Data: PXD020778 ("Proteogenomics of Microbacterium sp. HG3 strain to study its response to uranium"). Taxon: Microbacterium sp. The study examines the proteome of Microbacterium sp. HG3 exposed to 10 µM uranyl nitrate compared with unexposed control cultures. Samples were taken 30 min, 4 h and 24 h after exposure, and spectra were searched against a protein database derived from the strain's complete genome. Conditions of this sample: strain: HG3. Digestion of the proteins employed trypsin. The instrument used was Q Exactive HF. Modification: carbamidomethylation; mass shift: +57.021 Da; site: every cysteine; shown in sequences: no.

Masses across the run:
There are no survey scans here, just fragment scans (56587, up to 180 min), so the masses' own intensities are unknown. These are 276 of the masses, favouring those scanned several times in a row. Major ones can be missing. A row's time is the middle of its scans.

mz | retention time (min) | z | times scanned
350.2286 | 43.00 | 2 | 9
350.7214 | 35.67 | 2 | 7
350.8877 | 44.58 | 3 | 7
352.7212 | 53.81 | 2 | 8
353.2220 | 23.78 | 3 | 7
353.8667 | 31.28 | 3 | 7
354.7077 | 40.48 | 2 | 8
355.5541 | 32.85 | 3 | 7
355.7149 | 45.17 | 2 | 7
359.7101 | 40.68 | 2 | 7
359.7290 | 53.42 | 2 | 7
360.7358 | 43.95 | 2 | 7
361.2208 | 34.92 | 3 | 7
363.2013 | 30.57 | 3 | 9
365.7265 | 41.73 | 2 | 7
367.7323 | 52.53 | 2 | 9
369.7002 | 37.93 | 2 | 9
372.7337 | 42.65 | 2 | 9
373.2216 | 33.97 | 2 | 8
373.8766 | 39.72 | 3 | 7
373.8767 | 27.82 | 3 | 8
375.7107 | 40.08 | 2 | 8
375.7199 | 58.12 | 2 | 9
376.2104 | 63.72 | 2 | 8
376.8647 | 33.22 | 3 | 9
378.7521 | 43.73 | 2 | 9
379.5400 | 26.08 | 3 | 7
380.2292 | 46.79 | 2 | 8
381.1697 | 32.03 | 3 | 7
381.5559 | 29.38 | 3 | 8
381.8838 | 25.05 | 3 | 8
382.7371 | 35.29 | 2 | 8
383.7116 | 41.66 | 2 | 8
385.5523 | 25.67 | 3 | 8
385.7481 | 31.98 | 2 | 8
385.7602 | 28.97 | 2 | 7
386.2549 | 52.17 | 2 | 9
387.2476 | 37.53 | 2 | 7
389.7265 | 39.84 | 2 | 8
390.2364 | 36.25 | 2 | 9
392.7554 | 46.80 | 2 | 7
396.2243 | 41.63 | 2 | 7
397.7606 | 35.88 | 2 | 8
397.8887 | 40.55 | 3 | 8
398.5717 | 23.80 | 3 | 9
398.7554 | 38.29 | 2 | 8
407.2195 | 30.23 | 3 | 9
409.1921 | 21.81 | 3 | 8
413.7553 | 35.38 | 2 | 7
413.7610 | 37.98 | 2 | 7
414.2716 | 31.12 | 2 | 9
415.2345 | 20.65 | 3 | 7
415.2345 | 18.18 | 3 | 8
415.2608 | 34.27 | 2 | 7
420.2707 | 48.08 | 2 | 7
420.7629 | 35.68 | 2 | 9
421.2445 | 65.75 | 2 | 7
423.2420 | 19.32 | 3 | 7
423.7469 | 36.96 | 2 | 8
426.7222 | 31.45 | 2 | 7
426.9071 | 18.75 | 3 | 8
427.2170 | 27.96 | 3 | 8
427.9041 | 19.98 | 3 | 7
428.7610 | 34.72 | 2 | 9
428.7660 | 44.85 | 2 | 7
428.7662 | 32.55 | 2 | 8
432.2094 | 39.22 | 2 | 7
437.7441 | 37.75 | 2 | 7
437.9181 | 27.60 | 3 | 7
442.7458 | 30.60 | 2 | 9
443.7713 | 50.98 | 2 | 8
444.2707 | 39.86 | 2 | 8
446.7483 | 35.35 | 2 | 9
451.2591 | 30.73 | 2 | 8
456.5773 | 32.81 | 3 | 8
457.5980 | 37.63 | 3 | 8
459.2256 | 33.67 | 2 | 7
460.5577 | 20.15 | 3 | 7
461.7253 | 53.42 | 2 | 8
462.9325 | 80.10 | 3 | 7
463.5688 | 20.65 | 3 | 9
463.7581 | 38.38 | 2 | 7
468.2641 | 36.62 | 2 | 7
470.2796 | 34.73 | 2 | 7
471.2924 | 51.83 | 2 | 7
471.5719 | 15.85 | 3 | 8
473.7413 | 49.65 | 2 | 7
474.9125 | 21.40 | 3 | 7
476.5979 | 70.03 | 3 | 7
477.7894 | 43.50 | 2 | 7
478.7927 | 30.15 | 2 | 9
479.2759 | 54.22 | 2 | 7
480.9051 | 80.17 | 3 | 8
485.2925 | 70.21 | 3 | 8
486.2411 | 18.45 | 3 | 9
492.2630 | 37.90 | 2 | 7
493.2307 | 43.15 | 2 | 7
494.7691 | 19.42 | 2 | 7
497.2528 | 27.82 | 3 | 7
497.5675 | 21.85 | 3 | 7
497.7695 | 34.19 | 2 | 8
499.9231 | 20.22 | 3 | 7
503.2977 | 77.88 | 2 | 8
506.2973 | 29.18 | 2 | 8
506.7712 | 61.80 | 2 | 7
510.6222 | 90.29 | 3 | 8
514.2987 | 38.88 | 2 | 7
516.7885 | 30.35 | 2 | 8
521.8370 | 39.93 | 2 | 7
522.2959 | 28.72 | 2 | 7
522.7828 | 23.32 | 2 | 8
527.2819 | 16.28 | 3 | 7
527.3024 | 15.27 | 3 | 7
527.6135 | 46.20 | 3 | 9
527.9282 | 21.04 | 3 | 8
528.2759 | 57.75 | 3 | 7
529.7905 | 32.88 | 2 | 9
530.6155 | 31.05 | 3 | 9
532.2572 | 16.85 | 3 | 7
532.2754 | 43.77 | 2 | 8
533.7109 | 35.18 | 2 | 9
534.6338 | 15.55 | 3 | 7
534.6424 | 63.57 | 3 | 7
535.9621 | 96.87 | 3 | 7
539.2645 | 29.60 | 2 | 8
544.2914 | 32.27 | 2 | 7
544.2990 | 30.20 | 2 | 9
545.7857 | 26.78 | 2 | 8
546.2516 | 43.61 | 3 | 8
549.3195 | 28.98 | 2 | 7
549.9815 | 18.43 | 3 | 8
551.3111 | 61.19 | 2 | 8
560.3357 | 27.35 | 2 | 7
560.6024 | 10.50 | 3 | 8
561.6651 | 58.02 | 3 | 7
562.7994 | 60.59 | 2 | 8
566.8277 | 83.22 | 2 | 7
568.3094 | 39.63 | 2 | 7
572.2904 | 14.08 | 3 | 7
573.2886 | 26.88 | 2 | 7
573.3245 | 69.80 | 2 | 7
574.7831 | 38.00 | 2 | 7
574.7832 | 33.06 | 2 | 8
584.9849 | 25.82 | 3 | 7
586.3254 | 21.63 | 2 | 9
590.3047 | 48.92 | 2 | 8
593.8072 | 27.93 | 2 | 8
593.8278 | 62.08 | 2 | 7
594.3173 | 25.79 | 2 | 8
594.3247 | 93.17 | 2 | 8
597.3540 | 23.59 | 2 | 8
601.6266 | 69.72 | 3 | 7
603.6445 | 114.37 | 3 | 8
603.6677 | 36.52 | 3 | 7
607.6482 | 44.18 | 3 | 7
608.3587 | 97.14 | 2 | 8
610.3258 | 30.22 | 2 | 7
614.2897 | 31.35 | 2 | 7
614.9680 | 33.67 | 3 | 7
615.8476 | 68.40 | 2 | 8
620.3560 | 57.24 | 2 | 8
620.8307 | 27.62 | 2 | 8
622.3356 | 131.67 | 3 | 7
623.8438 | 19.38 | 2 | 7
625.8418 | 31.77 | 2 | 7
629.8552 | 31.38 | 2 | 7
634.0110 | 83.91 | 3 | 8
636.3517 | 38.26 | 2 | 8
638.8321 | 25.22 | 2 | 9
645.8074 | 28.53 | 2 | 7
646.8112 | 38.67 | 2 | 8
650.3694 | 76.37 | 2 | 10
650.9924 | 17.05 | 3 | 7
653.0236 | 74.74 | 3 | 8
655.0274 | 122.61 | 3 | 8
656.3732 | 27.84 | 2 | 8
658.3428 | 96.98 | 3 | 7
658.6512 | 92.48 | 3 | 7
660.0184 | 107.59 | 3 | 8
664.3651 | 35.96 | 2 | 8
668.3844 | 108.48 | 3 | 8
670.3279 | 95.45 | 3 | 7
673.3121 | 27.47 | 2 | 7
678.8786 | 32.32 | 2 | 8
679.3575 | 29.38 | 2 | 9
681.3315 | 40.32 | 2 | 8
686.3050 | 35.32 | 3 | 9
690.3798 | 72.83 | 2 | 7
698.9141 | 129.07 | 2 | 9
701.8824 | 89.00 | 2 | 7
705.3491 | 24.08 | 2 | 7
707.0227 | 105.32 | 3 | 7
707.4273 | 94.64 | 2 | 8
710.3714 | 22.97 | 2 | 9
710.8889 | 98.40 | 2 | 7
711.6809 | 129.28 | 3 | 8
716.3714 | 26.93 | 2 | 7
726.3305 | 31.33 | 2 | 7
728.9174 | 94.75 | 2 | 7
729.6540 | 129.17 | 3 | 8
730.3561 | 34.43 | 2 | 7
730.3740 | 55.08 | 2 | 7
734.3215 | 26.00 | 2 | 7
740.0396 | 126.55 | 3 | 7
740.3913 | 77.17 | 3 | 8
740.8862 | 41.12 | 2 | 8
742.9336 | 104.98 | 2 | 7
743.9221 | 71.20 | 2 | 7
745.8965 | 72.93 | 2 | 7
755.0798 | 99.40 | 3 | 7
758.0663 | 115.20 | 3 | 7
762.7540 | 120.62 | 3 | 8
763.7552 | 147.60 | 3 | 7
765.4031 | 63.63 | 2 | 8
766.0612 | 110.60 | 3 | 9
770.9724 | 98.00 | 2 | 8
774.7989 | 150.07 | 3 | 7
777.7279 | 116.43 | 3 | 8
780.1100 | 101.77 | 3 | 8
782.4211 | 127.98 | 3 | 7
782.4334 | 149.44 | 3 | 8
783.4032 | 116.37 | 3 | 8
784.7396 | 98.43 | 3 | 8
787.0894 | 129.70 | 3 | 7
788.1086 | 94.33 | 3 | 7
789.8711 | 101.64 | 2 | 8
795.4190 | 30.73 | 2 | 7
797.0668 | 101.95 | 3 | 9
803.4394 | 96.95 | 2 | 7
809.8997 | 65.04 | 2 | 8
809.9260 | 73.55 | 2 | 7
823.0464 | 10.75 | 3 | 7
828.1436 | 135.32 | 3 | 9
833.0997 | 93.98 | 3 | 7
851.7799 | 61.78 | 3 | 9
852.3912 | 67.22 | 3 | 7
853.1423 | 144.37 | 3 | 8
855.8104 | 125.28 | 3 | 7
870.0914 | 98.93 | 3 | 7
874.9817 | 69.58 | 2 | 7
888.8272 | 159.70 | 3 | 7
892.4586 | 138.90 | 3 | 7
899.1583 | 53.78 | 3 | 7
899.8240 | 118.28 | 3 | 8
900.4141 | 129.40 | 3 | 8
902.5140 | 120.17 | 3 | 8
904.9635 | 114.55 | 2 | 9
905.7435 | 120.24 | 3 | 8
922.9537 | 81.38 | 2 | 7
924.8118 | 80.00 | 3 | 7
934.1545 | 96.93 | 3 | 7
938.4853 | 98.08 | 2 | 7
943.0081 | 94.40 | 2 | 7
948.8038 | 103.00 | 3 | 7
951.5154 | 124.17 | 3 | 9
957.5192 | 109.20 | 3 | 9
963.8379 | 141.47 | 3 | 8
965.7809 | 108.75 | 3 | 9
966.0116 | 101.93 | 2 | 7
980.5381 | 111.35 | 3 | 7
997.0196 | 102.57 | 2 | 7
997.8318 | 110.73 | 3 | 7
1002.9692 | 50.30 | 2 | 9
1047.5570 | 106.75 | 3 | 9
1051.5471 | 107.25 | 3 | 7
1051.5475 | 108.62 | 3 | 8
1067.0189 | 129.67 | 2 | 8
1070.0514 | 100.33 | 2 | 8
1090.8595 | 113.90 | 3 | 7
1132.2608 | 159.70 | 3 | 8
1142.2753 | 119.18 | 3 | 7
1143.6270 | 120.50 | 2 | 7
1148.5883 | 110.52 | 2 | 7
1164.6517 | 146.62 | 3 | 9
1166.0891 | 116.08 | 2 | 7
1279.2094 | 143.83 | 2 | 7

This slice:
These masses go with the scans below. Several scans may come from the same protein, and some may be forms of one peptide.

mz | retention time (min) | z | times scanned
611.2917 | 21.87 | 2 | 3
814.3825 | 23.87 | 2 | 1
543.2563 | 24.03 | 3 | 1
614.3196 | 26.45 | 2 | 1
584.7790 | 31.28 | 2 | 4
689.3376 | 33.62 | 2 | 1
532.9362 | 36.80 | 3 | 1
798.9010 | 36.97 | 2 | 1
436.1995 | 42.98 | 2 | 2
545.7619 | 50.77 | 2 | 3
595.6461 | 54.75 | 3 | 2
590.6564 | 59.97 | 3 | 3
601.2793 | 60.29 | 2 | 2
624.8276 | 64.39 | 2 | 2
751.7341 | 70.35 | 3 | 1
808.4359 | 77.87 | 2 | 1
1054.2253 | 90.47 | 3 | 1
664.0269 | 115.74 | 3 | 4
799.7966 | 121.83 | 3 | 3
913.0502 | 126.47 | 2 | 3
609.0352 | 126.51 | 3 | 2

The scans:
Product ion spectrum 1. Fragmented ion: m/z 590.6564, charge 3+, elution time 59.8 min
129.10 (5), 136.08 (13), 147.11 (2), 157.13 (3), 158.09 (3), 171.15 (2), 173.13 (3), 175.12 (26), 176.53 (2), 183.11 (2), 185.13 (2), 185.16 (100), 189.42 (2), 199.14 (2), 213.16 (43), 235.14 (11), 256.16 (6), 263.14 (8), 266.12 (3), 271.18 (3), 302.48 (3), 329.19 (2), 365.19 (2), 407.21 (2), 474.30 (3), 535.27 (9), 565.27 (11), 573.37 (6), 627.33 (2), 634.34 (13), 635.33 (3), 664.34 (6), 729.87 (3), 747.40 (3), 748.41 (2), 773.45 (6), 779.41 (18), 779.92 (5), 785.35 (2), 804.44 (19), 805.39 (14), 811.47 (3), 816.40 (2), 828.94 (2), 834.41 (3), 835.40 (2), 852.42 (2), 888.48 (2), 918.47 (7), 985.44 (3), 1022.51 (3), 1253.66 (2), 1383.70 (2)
ID: LVVGMPERDAEVSVLR
Match probability: 99%
Marked peaks: 175.12 = y1 | 474.30 = y4 | 573.37 = y5 | 773.45 = y7 | 888.48 = y8 | 729.87 = y13++ | 779.41 = y14++ | 828.94 = y15++ | 213.16 = b2 | 1383.70 = b13 | 158.09 = y1-NH3 | 271.18 = y2-NH3 | 1253.66 = y11-NH3 | 627.33 = y11-NH3++ | 185.16 = a2 | 171.15 = int(VV-CO) | 199.14 = int(VV) | 256.16 = int(VVG)

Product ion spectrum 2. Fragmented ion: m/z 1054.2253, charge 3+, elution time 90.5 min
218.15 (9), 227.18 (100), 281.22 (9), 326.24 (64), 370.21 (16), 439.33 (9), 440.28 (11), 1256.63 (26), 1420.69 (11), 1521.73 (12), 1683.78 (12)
ID: IIVINPGSKPNETIYTYSEQEMHALLAK as its M+1 isotope
Match probability: 55%
Next best: anything else, probability 45%
Marked peaks: 218.15 = y2 | 1256.63 = y11 | 227.18 = b2 | 326.24 = b3 | 439.33 = b4 | 370.21 = int(PGSK) | 440.28 = int(IVIN)

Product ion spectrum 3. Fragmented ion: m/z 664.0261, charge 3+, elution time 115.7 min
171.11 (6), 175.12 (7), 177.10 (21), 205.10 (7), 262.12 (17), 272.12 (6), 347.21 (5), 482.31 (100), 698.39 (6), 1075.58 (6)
ID: GFGLVAAEAVYTLTDPPIR
Match probability: 90%
Marked peaks: 175.12 = y1 | 482.31 = y4 | 698.39 = y6 | 1075.58 = y9 | 205.10 = b2 | 262.12 = b3 | 177.10 = a2 | 171.11 = int(GL) | 272.12 = int(AAE)

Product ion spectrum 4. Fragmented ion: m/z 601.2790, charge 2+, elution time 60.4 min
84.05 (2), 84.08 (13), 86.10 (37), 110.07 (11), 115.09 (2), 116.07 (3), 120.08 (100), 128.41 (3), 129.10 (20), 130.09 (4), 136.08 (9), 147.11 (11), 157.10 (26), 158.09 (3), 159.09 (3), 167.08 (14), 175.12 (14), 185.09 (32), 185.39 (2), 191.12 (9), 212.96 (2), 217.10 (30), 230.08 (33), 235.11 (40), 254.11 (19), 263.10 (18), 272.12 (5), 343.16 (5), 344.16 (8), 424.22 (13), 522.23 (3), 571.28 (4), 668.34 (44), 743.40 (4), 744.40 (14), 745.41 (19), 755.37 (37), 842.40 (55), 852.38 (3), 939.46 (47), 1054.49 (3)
ID: FDPSSPFGGYK
Match probability: 99%
Marked peaks: 147.11 = y1 | 424.22 = y4 | 571.28 = y5 | 668.34 = y6 | 755.37 = y7 | 842.40 = y8 | 939.46 = y9 | 1054.49 = y10 | 263.10 = b2 | 129.10 = y1-H2O | 130.09 = y1-NH3 | 235.11 = a2 | 157.10 = int(PS-CO) | 167.08 = int(PS-H2O) | 185.09 = int(PS) | 254.11 = int(PSS-H2O) | 272.12 = int(PSS) | 522.23 = int(PFGGY) | 84.08 = Imm-K-NH3 | 120.08 = Imm-F | 136.08 = Imm-Y

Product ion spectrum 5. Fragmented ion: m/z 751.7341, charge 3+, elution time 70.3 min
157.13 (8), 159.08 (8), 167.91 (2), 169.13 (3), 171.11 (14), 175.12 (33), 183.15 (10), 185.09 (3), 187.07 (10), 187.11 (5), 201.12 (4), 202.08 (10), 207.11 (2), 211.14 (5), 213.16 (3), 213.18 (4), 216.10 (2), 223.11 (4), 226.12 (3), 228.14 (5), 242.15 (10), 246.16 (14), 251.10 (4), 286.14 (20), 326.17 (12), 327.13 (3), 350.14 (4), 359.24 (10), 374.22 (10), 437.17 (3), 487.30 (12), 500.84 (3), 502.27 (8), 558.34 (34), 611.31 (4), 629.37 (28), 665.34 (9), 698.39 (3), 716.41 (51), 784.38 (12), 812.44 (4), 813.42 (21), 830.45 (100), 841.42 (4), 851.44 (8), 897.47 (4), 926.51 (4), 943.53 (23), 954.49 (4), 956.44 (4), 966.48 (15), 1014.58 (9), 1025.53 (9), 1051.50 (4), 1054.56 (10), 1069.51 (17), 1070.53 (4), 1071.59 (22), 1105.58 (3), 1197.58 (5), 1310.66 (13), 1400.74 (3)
ID: LGDPLDKNTDIGAINSAAQLAR
Match probability: 99%
Marked peaks: 175.12 = y1 | 246.16 = y2 | 359.24 = y3 | 487.30 = y4 | 558.34 = y5 | 629.37 = y6 | 716.41 = y7 | 830.45 = y8 | 943.53 = y9 | 1014.58 = y10 | 1071.59 = y11 | 171.11 = b2 | 286.14 = b3 | 611.31 = b6 | 954.49 = b9 | 1069.51 = b10 | 1310.66 = b13 | 698.39 = y7-H2O | 812.44 = y8-H2O | 813.42 = y8-NH3 | 926.51 = y9-NH3 | 1054.56 = y11-NH3 | 1051.50 = b10-H2O | 159.08 = int(SA) | 183.15 = int(PL-CO) | 202.08 = int(NS) | 211.14 = int(PL) | 216.10 = int(NT) | 228.14 = int(IN) | 242.15 = int(QL) | 326.17 = int(DPL)

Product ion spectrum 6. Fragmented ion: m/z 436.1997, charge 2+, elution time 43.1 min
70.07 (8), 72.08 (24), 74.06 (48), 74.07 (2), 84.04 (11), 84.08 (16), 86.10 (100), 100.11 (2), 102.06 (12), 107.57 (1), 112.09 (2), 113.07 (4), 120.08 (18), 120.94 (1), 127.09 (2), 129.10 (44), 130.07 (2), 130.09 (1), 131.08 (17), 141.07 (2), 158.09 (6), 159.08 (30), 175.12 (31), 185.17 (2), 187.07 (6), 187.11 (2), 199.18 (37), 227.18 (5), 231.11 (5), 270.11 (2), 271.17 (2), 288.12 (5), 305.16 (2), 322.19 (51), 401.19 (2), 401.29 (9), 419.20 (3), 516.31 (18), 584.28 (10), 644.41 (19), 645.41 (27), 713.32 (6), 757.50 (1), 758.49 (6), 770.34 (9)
ID: TGEFDFR
Match probability: 99%
Marked peaks: 175.12 = y1 | 322.19 = y2 | 584.28 = y4 | 713.32 = y5 | 770.34 = y6 | 159.08 = b2 | 288.12 = b3 | 158.09 = y1-NH3 | 305.16 = y2-NH3 | 419.20 = y3-H2O | 141.07 = b2-H2O | 270.11 = b3-H2O | 74.06 = a1 | 131.08 = a2 | 84.04 = Imm-E-H2O | 102.06 = Imm-E | 112.09 = Imm-R-NH3 | 120.08 = Imm-F

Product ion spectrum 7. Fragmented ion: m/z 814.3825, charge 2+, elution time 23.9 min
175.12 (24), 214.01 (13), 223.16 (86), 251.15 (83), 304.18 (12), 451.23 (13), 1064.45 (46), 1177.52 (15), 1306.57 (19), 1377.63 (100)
ID: HIAEIASASDEDVDR
Match probability: 90%
Marked peaks: 175.12 = y1 | 1064.45 = y10 | 1177.52 = y11 | 1306.57 = y12 | 1377.63 = y13 | 251.15 = b2 | 451.23 = b4 | 304.18 = b3-H2O | 223.16 = a2

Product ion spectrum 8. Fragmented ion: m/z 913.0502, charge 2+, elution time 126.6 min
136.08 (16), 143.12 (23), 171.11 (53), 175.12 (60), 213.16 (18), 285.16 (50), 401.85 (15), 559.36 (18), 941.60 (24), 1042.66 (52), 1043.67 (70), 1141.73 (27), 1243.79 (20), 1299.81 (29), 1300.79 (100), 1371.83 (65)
ID: AVVGQAGTVTGLLVSLLAR
Match probability: 90%
Marked peaks: 175.12 = y1 | 559.36 = y5 | 941.60 = y9 | 1042.66 = y10 | 1141.73 = y11 | 1299.81 = y13 | 171.11 = b2 | 143.12 = a2 | 213.16 = int(LV) | 285.16 = int(VGQ)

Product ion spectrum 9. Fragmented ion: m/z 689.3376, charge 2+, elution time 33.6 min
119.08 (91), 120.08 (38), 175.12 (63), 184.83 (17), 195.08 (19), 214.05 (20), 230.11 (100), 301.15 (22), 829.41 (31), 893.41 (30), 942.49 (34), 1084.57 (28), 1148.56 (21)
ID: TQAALLEAM[Oxidation]EER
Match probability: 90%
Marked peaks: 175.12 = y1 | 893.41 = y7 | 1148.56 = y10 | 230.11 = b2 | 301.15 = b3 | 829.41 = y7-CH4SO | 942.49 = y8-CH4SO

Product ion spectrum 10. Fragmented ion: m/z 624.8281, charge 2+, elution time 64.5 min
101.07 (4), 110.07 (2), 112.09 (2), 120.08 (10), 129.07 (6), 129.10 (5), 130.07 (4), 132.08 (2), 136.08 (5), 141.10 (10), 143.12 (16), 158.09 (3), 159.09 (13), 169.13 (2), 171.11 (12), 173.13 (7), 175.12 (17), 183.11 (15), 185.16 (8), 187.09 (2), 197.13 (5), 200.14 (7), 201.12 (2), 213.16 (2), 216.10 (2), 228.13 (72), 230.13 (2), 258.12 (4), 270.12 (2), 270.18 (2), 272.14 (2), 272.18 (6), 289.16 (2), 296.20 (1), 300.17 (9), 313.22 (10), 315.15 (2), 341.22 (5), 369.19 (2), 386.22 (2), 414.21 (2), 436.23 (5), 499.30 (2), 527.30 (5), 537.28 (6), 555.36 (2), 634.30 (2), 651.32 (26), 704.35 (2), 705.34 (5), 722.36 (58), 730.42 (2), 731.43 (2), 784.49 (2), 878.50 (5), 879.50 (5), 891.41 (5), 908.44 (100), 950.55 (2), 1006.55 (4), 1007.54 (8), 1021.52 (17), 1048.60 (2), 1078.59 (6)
ID: AGVIWANTFNR
Match probability: 99%
Marked peaks: 175.12 = y1 | 289.16 = y2 | 436.23 = y3 | 537.28 = y4 | 651.32 = y5 | 722.36 = y6 | 908.44 = y7 | 1021.52 = y8 | 129.07 = b2 | 228.13 = b3 | 341.22 = b4 | 527.30 = b5 | 158.09 = y1-NH3 | 272.14 = y2-NH3 | 634.30 = y5-NH3 | 704.35 = y6-H2O | 705.34 = y6-NH3 | 891.41 = y7-NH3 | 101.07 = a2 | 200.14 = a3 | 313.22 = a4 | 499.30 = a5 | 185.16 = int(VI-CO) | 213.16 = int(VI) | 216.10 = int(NT) | 230.13 = int(WA-CO) | 258.12 = int(WA) | 270.18 = int(GVI) | 272.18 = int(IW-CO) | 300.17 = int(IW) | 112.09 = Imm-R-NH3 | 120.08 = Imm-F | 159.09 = Imm-W

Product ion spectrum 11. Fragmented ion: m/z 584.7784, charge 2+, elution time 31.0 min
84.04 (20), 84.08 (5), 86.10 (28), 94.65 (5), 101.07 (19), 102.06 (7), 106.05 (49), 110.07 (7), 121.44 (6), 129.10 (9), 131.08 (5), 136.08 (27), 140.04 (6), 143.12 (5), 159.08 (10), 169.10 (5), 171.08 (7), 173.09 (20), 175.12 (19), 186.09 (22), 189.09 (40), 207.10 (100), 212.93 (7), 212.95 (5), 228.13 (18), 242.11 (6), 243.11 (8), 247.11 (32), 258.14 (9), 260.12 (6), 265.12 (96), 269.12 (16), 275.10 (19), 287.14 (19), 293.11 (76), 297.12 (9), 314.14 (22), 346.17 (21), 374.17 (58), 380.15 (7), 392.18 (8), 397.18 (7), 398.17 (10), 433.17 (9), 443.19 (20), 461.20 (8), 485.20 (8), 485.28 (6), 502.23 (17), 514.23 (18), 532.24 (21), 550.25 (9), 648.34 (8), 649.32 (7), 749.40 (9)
ID: EYVSAVQGGATS
Match probability: 99%
Marked peaks: 106.05 = y1 | 207.10 = y2 | 293.11 = b2 | 392.18 = b3 | 550.25 = b5 | 649.32 = b6 | 189.09 = y2-H2O | 260.12 = y3-H2O | 502.23 = y6-H2O | 275.10 = b2-H2O | 374.17 = b3-H2O | 461.20 = b4-H2O | 532.24 = b5-H2O | 102.06 = a1 | 265.12 = a2 | 131.08 = int(SA-CO) | 159.08 = int(SA) | 173.09 = int(AT) | 186.09 = int(QG) | 228.13 = int(VQ) | 243.11 = int(QGG) | 258.14 = int(VSA) | 287.14 = int(GGAT) | 84.04 = Imm-E-H2O | 101.07 = Imm-Q | 136.08 = Imm-Y

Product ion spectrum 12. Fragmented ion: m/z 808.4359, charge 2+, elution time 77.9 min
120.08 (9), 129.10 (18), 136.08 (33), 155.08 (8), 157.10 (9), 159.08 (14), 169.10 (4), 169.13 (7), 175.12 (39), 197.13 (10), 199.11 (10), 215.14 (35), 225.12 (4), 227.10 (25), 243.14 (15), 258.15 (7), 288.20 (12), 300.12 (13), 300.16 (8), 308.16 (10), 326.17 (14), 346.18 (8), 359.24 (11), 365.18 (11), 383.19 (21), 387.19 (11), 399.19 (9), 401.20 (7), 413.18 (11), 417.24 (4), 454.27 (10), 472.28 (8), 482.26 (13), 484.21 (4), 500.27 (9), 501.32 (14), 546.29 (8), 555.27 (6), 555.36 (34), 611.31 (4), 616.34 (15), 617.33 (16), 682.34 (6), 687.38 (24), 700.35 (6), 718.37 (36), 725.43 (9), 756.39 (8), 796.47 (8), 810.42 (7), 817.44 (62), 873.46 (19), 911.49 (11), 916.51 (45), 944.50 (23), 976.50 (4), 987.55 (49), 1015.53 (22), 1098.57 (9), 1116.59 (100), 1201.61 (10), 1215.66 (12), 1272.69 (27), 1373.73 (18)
ID: ELTGVEAVVTAEEIR
Match probability: 90%
Marked peaks: 175.12 = y1 | 288.20 = y2 | 417.24 = y3 | 546.29 = y4 | 617.33 = y5 | 718.37 = y6 | 817.44 = y7 | 916.51 = y8 | 987.55 = y9 | 1116.59 = y10 | 1215.66 = y11 | 1272.69 = y12 | 1373.73 = y13 | 243.14 = b2 | 401.20 = b4 | 500.27 = b5 | 700.35 = b7 | 1098.57 = y10-H2O | 225.12 = b2-H2O | 326.17 = b3-H2O | 383.19 = b4-H2O | 482.26 = b5-H2O | 682.34 = b7-H2O | 215.14 = a2 | 472.28 = a5 | 129.10 = int(GV-CO) | 157.10 = int(GV) | 159.08 = int(TG) | 258.15 = int(TGV) | 300.16 = int(VEA) | 387.19 = int(TGVE)

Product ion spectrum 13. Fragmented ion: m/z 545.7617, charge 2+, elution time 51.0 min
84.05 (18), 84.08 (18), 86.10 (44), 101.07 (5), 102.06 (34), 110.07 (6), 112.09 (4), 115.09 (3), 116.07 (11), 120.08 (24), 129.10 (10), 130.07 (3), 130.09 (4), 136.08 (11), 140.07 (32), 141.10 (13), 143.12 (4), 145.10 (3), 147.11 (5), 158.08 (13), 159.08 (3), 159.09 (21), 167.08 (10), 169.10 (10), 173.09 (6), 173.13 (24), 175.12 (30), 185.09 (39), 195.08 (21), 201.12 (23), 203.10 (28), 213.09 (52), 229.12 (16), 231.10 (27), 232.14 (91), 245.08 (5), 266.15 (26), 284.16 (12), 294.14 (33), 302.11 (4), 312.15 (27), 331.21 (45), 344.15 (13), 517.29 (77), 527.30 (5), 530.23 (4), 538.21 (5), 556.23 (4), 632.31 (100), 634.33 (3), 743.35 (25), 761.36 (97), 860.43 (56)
ID: ETVEDWVGR
Match probability: 99%
Marked peaks: 175.12 = y1 | 232.14 = y2 | 331.21 = y3 | 517.29 = y4 | 632.31 = y5 | 761.36 = y6 | 860.43 = y7 | 231.10 = b2 | 743.35 = y6-H2O | 213.09 = b2-H2O | 312.15 = b3-H2O | 102.06 = a1 | 203.10 = a2 | 173.13 = int(TV-CO) | 201.12 = int(TV) | 229.12 = int(VE) | 245.08 = int(ED) | 302.11 = int(DW) | 344.15 = int(VED) | 84.05 = Imm-E-H2O | 112.09 = Imm-R-NH3 | 159.09 = Imm-W

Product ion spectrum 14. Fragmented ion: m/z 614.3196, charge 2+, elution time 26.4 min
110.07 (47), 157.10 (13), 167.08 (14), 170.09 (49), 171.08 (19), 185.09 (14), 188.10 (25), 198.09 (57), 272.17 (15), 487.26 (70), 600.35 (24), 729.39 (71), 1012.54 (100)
ID: QSPSVELGASPR
Match probability: 90%
Marked peaks: 272.17 = y2 | 487.26 = y5 | 600.35 = y6 | 729.39 = y7 | 1012.54 = y10 | 198.09 = b2-H2O | 188.10 = a2 | 157.10 = int(SP-CO) | 167.08 = int(SP-H2O) | 185.09 = int(SP)

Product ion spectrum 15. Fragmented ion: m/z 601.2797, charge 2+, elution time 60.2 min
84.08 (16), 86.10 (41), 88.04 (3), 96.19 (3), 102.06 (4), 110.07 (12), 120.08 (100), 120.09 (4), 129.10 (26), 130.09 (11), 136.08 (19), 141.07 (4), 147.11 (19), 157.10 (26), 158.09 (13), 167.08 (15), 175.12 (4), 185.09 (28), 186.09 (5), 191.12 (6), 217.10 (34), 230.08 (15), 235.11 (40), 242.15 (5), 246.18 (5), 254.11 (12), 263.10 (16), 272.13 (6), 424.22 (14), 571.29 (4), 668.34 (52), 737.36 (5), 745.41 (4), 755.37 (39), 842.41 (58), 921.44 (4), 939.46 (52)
Same precursor as scan 4 and at about the same time. Recurring here: scan 4's b2, y1, y4, y5, y6, y7, y8 and y9.
ID: FDPSSPFGGYK
Match probability: 99%
Marked peaks: 147.11 = y1 | 424.22 = y4 | 571.29 = y5 | 668.34 = y6 | 755.37 = y7 | 842.41 = y8 | 939.46 = y9 | 263.10 = b2 | 129.10 = y1-H2O | 130.09 = y1-NH3 | 737.36 = y7-H2O | 921.44 = y9-H2O | 235.11 = a2 | 157.10 = int(PS-CO) | 167.08 = int(PS-H2O) | 185.09 = int(PS) | 254.11 = int(PSS-H2O) | 272.13 = int(PSS) | 84.08 = Imm-K-NH3 | 88.04 = Imm-D | 120.08 = Imm-F | 136.08 = Imm-Y

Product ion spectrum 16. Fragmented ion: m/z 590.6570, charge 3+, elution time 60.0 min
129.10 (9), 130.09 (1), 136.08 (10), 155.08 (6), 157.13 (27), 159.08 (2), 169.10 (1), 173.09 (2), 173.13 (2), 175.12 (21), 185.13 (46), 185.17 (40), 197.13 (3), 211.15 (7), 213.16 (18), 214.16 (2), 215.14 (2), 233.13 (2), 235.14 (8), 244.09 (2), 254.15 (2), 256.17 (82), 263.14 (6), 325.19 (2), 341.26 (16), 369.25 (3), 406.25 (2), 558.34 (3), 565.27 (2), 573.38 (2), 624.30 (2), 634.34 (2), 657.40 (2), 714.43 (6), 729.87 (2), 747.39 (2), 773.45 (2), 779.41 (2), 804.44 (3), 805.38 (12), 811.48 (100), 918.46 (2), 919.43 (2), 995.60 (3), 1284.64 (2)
Same precursor as scan 1 and at about the same time. The peaks in common include that scan's b2, y1, y5, y7, y13++ and y14++.
ID: LVVGMPERDAEVSVLR
Match probability: 90%
Marked peaks: 175.12 = y1 | 573.38 = y5 | 773.45 = y7 | 729.87 = y13++ | 779.41 = y14++ | 213.16 = b2 | 369.25 = b4 | 185.17 = a2 | 341.26 = a4

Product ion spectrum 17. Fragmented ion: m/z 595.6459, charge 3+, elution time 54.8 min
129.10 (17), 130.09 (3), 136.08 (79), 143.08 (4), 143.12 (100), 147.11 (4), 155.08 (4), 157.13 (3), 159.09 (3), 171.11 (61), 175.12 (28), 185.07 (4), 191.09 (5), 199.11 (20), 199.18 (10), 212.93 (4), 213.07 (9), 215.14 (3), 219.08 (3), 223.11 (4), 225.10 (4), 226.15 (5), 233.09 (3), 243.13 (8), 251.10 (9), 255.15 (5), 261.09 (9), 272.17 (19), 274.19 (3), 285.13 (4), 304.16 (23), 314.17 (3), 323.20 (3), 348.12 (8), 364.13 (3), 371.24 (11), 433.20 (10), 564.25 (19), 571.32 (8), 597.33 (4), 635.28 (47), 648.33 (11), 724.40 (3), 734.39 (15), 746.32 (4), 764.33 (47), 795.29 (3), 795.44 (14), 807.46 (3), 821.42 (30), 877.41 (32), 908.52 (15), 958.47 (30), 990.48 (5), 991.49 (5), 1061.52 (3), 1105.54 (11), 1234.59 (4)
ID: TPPKTQAALLEAMEER
Match probability: 99%
Marked peaks: 175.12 = y1 | 304.16 = y2 | 433.20 = y3 | 564.25 = y4 | 635.28 = y5 | 764.33 = y6 | 877.41 = y7 | 1061.52 = y9 | 199.11 = b2 | 724.40 = b7 | 795.44 = b8 | 908.52 = b9 | 746.32 = y6-H2O | 171.11 = a2 | 143.08 = int(AA) | 215.14 = int(LE-CO) | 226.15 = int(PK) | 243.13 = int(LE) | 261.09 = int(ME) | 314.17 = int(LEA) | 597.33 = int(PKTQAA)
Another precursor seems to contribute: AVYSMEFHSYAEVPR (3+, m/z 595.95): 272.17 = y2 | 371.24 = y3 | 571.32 = y5 | 734.39 = y6 | 821.42 = y7 | 958.47 = y8 | 1105.54 = y9 | 1234.59 = y10

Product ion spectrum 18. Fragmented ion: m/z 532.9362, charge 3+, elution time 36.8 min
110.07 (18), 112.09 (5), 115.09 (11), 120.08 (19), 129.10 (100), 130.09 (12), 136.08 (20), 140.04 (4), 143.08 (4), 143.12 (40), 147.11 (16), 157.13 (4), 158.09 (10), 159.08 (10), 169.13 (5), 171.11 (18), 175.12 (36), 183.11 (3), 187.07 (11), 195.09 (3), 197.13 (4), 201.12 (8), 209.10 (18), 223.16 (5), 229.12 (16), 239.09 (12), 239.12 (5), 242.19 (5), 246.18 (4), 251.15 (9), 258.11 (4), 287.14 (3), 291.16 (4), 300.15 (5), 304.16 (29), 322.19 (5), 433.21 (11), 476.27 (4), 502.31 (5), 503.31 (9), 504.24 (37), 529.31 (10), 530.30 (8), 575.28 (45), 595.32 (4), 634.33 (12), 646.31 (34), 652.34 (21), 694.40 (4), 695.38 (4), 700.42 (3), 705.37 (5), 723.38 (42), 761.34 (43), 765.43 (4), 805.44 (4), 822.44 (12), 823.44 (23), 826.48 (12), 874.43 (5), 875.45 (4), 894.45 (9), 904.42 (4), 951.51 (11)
ID: AHLTATGALDAAAEER
Match probability: 99%
Marked peaks: 175.12 = y1 | 304.16 = y2 | 433.21 = y3 | 504.24 = y4 | 575.28 = y5 | 646.31 = y6 | 761.34 = y7 | 874.43 = y8 | 209.10 = b2 | 322.19 = b3 | 595.32 = b6 | 652.34 = b7 | 723.38 = b8 | 158.09 = y1-NH3 | 287.14 = y2-NH3 | 476.27 = b5-H2O | 634.33 = b7-H2O | 705.37 = b8-H2O | 695.38 = a8 | 115.09 = int(AA-CO) | 143.08 = int(AA) | 159.08 = int(TG) | 187.07 = int(DA) | 201.12 = int(LD-CO) | 223.16 = int(HL-CO) | 229.12 = int(LD) | 251.15 = int(HL) | 258.11 = int(DAA) | 300.15 = int(ALD) | 110.07 = Imm-H | 112.09 = Imm-R-NH3

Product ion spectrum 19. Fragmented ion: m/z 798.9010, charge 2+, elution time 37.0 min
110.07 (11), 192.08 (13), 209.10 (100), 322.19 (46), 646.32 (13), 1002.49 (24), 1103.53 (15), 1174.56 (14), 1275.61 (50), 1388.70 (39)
Same neutral mass as scan 18, at another charge and at about the same time. Shared peaks include that scan's b2, b3 and y6.
ID: AHLTATGALDAAAEER
Match probability: 90%
Marked peaks: 646.32 = y6 | 1002.49 = y10 | 1103.53 = y11 | 1174.56 = y12 | 1275.61 = y13 | 1388.70 = y14 | 209.10 = b2 | 322.19 = b3 | 110.07 = Imm-H

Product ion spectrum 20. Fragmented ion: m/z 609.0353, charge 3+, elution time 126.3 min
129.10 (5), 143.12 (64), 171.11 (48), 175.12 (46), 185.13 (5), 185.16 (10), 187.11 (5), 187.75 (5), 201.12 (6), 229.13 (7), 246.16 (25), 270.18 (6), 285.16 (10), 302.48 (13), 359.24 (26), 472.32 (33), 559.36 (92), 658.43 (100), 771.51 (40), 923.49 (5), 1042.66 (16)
The same neutral mass as scan 8, in a different charge state and at about the same time. The peaks in common include scan 8's b2, y1, y5 and y10.
ID: AVVGQAGTVTGLLVSLLAR
Match probability: 99%
Marked peaks: 175.12 = y1 | 246.16 = y2 | 359.24 = y3 | 472.32 = y4 | 559.36 = y5 | 658.43 = y6 | 771.51 = y7 | 1042.66 = y10 | 171.11 = b2 | 270.18 = b3 | 229.13 = y2-NH3 | 923.49 = b11-H2O | 143.12 = a2 | 185.13 = int(LA) | 187.11 = int(VS) | 201.12 = int(TV) | 285.16 = int(VGQ)

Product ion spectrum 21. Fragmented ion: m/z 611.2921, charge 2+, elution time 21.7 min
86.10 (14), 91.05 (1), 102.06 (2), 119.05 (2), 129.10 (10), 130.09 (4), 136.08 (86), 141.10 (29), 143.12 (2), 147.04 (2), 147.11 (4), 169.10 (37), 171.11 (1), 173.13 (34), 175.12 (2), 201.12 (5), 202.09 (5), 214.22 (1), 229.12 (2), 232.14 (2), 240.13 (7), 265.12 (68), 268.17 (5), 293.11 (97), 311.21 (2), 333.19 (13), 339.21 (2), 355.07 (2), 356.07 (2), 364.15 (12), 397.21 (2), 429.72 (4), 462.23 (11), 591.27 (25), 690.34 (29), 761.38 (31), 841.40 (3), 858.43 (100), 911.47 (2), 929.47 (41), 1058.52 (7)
ID: YEAPAVEETRG
Match probability: 99%
Marked peaks: 232.14 = y2 | 333.19 = y3 | 462.23 = y4 | 591.27 = y5 | 690.34 = y6 | 761.38 = y7 | 858.43 = y8 | 429.72 = y8++ | 929.47 = y9 | 1058.52 = y10 | 293.11 = b2 | 364.15 = b3 | 841.40 = y8-NH3 | 265.12 = a2 | 141.10 = int(AP-CO) | 143.12 = int(AV-CO) | 169.10 = int(AP) | 171.11 = int(AV) | 201.12 = int(VE-CO) | 229.12 = int(VE) | 240.13 = int(APA) | 268.17 = int(PAV) | 339.21 = int(APAV) | 397.21 = int(PAVE) | 102.06 = Imm-E | 136.08 = Imm-Y

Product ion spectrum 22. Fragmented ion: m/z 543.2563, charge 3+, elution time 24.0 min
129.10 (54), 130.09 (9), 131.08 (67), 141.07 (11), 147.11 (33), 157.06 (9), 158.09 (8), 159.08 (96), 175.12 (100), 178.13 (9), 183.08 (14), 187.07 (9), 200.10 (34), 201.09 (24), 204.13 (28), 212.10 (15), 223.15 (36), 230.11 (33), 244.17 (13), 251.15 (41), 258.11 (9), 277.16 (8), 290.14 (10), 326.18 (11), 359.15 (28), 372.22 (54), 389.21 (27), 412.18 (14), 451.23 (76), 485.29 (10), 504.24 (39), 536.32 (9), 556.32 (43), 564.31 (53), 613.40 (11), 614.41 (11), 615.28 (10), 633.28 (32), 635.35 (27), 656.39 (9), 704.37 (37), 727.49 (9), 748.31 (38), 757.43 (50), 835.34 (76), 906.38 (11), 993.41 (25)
The same neutral mass as scan 7, at another charge and at about the same time. Shared peaks include scan 7's b2, b4 and y1.
ID: HIAEIASASDEDVDR
Match probability: 99%
Marked peaks: 175.12 = y1 | 290.14 = y2 | 389.21 = y3 | 504.24 = y4 | 633.28 = y5 | 748.31 = y6 | 835.34 = y7 | 906.38 = y8 | 993.41 = y9 | 251.15 = b2 | 451.23 = b4 | 564.31 = b5 | 635.35 = b6 | 158.09 = y1-NH3 | 615.28 = y5-H2O | 704.37 = b7-H2O | 223.15 = a2 | 536.32 = a5 | 131.08 = int(AS-CO) | 141.07 = int(AS-H2O) | 159.08 = int(AS) | 183.08 = int(AE-H2O) | 201.09 = int(AE) | 212.10 = int(ASA-H2O) | 230.11 = int(ASA)

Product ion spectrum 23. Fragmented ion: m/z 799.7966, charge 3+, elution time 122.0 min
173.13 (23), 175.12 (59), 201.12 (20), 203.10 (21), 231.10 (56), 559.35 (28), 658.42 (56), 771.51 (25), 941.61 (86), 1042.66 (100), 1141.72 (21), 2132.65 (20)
Relative to scan 8, the neutral mass is about 572.28 Da heavier. Shared peaks include scan 8's y1, y5, y9, y10 and y11.
ID: TEVDKAVVGQAGTVTGLLVSLLAR
Match probability: 90%
Marked peaks: 175.12 = y1 | 559.35 = y5 | 658.42 = y6 | 771.51 = y7 | 941.61 = y9 | 1042.66 = y10 | 1141.72 = y11 | 231.10 = b2 | 203.10 = a2 | 173.13 = int(TV-CO) | 201.12 = int(TV)

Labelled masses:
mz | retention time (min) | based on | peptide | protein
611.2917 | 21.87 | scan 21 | YEAPAVEETRG | -
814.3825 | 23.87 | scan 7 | HIAEIASASDEDVDR | Aldehyde dehydrogenase family protein (A0ACD4BA85)
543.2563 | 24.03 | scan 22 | HIAEIASASDEDVDR | Aldehyde dehydrogenase family protein (A0ACD4BA85)
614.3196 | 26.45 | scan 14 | QSPSVELGASPR | MoxR family ATPase (A0AAD3X435)
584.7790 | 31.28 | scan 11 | EYVSAVQGGATS | -
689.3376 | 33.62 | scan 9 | TQAALLEAM[Oxidation]EER | MoxR family ATPase (A0AAD3X435)
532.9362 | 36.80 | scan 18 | AHLTATGALDAAAEER | -
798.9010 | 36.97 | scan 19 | AHLTATGALDAAAEER | -
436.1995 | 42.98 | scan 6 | TGEFDFR | MoxR family ATPase (A0AAD3X435)
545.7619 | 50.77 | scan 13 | ETVEDWVGR | -
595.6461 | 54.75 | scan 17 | TPPKTQAALLEAMEER | MoxR family ATPase (A0AAD3X435)
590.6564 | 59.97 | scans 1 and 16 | LVVGMPERDAEVSVLR | MoxR family ATPase (A0AAD3X435)
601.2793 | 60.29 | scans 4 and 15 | FDPSSPFGGYK | Aldehyde dehydrogenase family protein (A0ACD4BA85)
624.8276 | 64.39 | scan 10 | AGVIWANTFNR | Aldehyde dehydrogenase family protein (A0ACD4BA85)
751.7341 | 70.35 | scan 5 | LGDPLDKNTDIGAINSAAQLAR | Aldehyde dehydrogenase family protein (A0ACD4BA85)
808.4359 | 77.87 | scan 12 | ELTGVEAVVTAEEIR | MoxR family ATPase (A0AAD3X435)
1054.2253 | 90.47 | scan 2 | IIVINPGSKPNETIYTYSEQEMHALLAK as its M+1 isotope (uncertain) | -
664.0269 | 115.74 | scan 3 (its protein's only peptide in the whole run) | GFGLVAAEAVYTLTDPPIR | YggT family protein (A0ACD4BA29) (rests on one peptide)
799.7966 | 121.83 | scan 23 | TEVDKAVVGQAGTVTGLLVSLLAR | MoxR family ATPase (A0AAD3X435)
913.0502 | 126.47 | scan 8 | AVVGQAGTVTGLLVSLLAR | MoxR family ATPase (A0AAD3X435)
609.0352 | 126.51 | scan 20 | AVVGQAGTVTGLLVSLLAR | MoxR family ATPase (A0AAD3X435)

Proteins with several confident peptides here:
- Scans 1, 6, 8, 9, 12, 14, 16, 17, 20 and 23: 8 peptides of MoxR family ATPase (F6W70_05950, A0AAD3X435, Microbacterium maritypicum). These scans cover residues 22-45, 97-103, 120-135, 179-194, 204-218 and 246-257 of its 323 residues.
- Scans 4, 5, 7, 10, 15 and 22: 4 peptides of Aldehyde dehydrogenase family protein (NMQ05_07535, A0ACD4BA85, Microbacterium maritypicum). These scans cover residues 48-62, 320-341 and 437-458 of its 480 residues.